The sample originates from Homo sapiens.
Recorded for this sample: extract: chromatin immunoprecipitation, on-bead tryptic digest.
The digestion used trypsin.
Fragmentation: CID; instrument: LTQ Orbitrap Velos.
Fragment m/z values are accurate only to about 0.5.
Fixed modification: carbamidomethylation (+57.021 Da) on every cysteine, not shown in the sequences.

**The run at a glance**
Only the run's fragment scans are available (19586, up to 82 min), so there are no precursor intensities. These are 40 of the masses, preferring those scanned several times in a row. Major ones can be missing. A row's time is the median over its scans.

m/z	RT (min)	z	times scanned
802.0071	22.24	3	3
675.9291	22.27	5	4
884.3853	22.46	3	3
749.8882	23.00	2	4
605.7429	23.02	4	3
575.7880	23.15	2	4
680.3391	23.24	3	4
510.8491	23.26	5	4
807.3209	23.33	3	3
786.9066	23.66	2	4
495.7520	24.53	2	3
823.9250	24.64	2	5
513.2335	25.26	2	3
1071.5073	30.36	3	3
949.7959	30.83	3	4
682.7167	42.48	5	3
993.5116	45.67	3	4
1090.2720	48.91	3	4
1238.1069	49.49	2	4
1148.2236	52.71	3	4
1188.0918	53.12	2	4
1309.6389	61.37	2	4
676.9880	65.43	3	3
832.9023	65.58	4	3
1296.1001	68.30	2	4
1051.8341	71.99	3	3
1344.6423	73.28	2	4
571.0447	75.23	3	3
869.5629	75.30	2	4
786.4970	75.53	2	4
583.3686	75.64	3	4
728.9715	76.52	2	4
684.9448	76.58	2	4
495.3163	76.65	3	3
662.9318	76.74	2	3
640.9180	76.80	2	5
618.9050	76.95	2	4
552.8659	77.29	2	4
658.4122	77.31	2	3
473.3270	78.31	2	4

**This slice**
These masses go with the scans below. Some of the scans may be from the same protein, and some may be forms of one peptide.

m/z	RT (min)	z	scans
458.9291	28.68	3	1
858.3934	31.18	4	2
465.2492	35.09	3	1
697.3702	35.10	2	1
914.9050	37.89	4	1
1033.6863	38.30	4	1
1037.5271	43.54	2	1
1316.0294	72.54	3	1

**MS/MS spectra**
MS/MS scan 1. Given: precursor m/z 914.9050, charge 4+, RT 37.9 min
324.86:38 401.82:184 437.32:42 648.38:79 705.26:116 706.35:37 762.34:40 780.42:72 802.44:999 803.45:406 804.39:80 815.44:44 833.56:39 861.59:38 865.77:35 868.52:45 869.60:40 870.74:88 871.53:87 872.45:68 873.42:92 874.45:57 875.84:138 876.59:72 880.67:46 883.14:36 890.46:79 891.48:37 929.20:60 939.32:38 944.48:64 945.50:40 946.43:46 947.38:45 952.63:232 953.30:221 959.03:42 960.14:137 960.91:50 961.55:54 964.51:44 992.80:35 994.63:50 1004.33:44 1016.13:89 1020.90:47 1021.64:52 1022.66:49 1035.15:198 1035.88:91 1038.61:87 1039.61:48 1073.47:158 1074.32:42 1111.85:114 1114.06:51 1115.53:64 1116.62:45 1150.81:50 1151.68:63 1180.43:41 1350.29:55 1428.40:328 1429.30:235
Suggested sequence: unknown

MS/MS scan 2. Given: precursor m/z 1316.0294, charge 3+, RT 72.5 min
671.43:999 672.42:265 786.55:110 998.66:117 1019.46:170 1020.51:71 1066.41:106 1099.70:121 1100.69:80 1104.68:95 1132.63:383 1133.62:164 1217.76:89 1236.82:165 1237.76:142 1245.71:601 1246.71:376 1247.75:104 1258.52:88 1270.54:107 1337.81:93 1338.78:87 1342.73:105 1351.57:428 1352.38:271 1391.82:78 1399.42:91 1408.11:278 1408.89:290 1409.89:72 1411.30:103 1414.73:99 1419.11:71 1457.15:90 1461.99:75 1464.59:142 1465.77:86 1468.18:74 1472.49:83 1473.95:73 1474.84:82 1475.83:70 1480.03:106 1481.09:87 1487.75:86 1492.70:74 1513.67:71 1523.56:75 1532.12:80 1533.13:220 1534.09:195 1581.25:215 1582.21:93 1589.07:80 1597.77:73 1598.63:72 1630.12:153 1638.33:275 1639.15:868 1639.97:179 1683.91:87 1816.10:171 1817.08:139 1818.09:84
Suggested sequence: SFFQAATEHLLPMGTALPLLEAQAATHTLVDPITGQR
Certainty: 90%
Lower-ranked matches: none
Protein: Epiplakin (EPPK1, P58107)
Ions assigned:
671.43 y6
672.42 y6 isotope
786.55 y7
998.66 y9
1019.46 b9
1020.51 b9 isotope
1066.41 y20^2
1099.70 y10
1100.69 y10 isotope
1132.63 b10
1133.62 b10 isotope
1236.82 y11
1237.76 y11 isotope
1245.71 b11
1246.71 b11 isotope
1337.81 y12
1338.78 y12 isotope
1342.73 b12
1351.57 y26^2
1391.82 y13-17
1408.11 y27^2
1408.89 y13
1409.89 y13 isotope
1461.99 y14-18
1464.59 y28^2
1473.95 b13
1474.84 b28^2
1533.13 y29^2
1581.25 b30^2
1597.77 y30^2
1638.33 b31^2
1816.10 b17
1817.08 b17 isotope

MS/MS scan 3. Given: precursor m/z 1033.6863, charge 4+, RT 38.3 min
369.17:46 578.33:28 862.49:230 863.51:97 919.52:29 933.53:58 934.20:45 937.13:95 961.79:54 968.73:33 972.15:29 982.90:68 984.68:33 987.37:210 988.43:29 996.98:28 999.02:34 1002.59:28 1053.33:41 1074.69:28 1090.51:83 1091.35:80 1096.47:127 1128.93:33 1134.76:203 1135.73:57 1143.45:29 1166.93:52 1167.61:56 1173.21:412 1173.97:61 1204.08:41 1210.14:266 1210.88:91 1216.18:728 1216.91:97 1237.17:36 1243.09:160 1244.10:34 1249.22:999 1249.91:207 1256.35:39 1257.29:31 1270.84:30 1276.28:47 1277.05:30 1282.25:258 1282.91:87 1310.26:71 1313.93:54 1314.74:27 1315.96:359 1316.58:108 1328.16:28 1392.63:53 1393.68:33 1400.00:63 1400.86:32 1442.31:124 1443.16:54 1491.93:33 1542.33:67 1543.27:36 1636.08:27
Suggested sequence: SVTVVEDDEDEDGDDLLHHHHGSHCSSSGDPAEYN[Deamidated]LR
Certainty: 25%
Lower-ranked matches: SVTVVEDDEDEDGDDLLHHHHGSHCSSSGDPAEYNLR as its M+1 isotope 20%; something unlisted 55%
A deamidated peptide is hard to tell from a heavier isotope of the unmodified one.
Protein: Prelamin-A/C (LMNA, P02545), if the peptide is right
Ions assigned (top candidate):
369.17 b4-18
1090.51 b30^3 or y29-18^3
1096.47 y29^3
1134.76 y20-18^2 or y30^3
1143.45 y20^2
1173.21 y31^3
1216.18 y32^3
1249.22 y33^3
1282.25 y34^3 or b35^3
1315.96 y35^3
1400.00 y25^2

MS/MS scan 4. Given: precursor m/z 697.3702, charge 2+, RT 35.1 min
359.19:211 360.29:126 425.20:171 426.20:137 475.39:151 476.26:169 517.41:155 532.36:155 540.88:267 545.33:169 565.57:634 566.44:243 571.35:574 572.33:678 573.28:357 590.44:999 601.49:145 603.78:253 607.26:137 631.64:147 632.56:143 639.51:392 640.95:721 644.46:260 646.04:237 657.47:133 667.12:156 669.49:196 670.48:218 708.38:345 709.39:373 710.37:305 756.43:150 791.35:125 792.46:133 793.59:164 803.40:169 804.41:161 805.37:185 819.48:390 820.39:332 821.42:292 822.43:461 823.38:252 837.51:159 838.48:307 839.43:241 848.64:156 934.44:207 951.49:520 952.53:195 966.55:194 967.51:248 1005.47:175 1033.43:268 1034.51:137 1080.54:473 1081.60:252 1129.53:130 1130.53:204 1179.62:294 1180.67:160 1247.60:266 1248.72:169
Suggested sequence: LTVEENYRLEK
Certainty: 99%
Lower-ranked matches: none
Protein: Melanoma inhibitory activity protein 2 (MIA2, Q96PC5)
Ions assigned:
425.20 b4-18
476.26 y7^2
540.88 y8^2
545.33 y4
572.33 b5
590.44 y9^2
640.95 y10^2
708.38 y5
822.43 y6
823.38 y6 isotope
934.44 y7-17
951.49 y7
952.53 y7 isotope
1005.47 b8
1080.54 y8
1081.60 y8 isotope
1179.62 y9
1180.67 y9 isotope
1247.60 b10
1248.72 b10 isotope

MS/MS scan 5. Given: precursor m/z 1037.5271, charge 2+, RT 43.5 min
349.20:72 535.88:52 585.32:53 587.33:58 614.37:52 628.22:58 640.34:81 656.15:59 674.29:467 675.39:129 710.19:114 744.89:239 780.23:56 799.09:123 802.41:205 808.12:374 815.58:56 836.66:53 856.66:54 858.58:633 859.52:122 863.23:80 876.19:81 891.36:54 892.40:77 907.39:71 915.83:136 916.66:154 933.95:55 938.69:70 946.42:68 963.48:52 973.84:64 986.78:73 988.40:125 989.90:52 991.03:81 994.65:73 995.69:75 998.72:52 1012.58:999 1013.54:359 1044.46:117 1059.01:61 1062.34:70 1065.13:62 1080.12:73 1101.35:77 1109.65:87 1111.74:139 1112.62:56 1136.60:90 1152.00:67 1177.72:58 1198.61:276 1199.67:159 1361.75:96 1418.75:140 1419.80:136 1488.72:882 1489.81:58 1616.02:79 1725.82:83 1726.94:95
Suggested sequence: AGDDTPVGYSVPIKPLDSSR
Certainty: 99%
Lower-ranked matches: none
Protein: Zinc finger transcription factor Trps1 (TRPS1, Q9UHF7)
Ions assigned:
349.20 y3
628.22 a7
656.15 b7
674.29 y6
675.39 y6 isotope
710.19 y13^2
799.09 y15-18^2
802.41 y7
808.12 y15^2
858.58 y16^2
876.19 b9
915.83 y17^2
946.42 b10-17
963.48 b10
994.65 y9-18
995.69 y9-17
1012.58 y9
1013.54 y9 isotope
1044.46 b11-18
1062.34 b11
1111.74 y10
1112.62 y10 isotope
1198.61 y11
1199.67 y11 isotope
1361.75 y12
1418.75 y13
1419.80 y13 isotope
1725.82 b17
1726.94 b17 isotope

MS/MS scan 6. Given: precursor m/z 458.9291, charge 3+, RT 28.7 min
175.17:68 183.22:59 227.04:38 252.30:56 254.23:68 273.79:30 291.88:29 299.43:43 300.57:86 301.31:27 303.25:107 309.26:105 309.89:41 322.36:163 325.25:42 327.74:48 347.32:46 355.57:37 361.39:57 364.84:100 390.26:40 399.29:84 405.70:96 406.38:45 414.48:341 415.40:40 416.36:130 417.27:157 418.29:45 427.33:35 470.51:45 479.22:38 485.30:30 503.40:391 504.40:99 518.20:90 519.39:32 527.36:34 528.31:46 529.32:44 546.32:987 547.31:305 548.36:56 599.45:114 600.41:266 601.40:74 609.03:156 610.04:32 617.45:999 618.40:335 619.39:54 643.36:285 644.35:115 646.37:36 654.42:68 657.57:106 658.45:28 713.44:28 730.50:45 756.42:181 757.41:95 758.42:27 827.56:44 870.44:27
Suggested sequence: AARAPPPPAAGSRR
Certainty: 90%
Lower-ranked matches: none
Protein: Transmembrane protein 238 (TMEM238, C9JI98)
Ions assigned:
175.17 y1
309.26 y6^2
322.36 b7-18^2
503.40 y10^2
528.31 y5-18
546.32 y5
547.31 y5 isotope
599.45 y6-18
600.41 y6-17
601.40 y6-17 isotope
617.45 y6
618.40 y6 isotope
643.36 b7-18 or y13-18^2

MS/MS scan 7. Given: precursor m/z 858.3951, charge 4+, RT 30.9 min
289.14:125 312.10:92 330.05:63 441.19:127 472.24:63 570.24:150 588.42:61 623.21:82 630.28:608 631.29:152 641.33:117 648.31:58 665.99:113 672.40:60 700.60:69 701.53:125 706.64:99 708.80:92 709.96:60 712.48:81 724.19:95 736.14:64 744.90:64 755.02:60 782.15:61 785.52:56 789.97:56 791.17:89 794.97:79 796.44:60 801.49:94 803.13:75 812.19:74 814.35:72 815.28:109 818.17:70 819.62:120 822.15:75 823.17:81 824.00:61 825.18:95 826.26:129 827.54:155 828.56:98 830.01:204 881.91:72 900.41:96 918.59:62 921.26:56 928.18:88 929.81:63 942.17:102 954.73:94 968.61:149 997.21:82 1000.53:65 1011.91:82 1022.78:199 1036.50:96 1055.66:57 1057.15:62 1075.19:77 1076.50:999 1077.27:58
Suggested sequence: ARDSPEPGAGLGIGDMAFEGDMGAAGGDGELGSPLR
Certainty: 60%
Lower-ranked matches: something unlisted 40%
Protein: PH and SEC7 domain-containing protein 2 (PSD2, Q9BQI7), if the peptide is right
Ions assigned:
441.19 b9^2
918.59 y19^2
1000.53 y10
1022.78 b21^2
1076.50 y22^2

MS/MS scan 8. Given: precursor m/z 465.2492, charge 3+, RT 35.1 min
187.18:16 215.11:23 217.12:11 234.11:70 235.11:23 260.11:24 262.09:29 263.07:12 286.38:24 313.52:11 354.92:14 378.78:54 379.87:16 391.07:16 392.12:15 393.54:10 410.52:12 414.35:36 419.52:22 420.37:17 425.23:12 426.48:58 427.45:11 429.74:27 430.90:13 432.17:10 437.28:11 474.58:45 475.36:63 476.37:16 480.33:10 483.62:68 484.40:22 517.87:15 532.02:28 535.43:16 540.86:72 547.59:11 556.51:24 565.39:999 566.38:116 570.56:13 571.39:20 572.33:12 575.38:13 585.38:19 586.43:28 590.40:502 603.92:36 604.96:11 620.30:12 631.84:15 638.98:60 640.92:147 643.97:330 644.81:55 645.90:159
The same neutral mass as scan 4, in a different charge state and at about the same time. Shared peaks include scan 4's y8^2, y9^2 and y10^2.
Suggested sequence: LTVEENYRLEK
Certainty: 98%
Lower-ranked matches: none
Protein: Melanoma inhibitory activity protein 2 (MIA2, Q96PC5)
Ions assigned:
215.11 b2
540.86 y8^2
590.40 y9^2
640.92 y10^2

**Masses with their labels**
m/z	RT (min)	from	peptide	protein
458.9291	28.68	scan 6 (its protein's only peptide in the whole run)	AARAPPPPAAGSRR	TMEM238 (rests on one peptide)
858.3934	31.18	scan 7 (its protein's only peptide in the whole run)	ARDSPEPGAGLGIGDMAFEGDMGAAGGDGELGSPLR (uncertain)	PSD2, if the peptide is right (rests on one peptide)
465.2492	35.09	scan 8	LTVEENYRLEK	MIA2
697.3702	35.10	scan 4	LTVEENYRLEK	MIA2
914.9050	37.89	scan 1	not assigned	-
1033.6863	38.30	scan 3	SVTVVEDDEDEDGDDLLHHHHGSHCSSSGDPAEYN[Deamidated]LR (only a guess)	LMNA, if the peptide is right
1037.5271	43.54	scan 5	AGDDTPVGYSVPIKPLDSSR	TRPS1
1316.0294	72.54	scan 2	SFFQAATEHLLPMGTALPLLEAQAATHTLVDPITGQR	EPPK1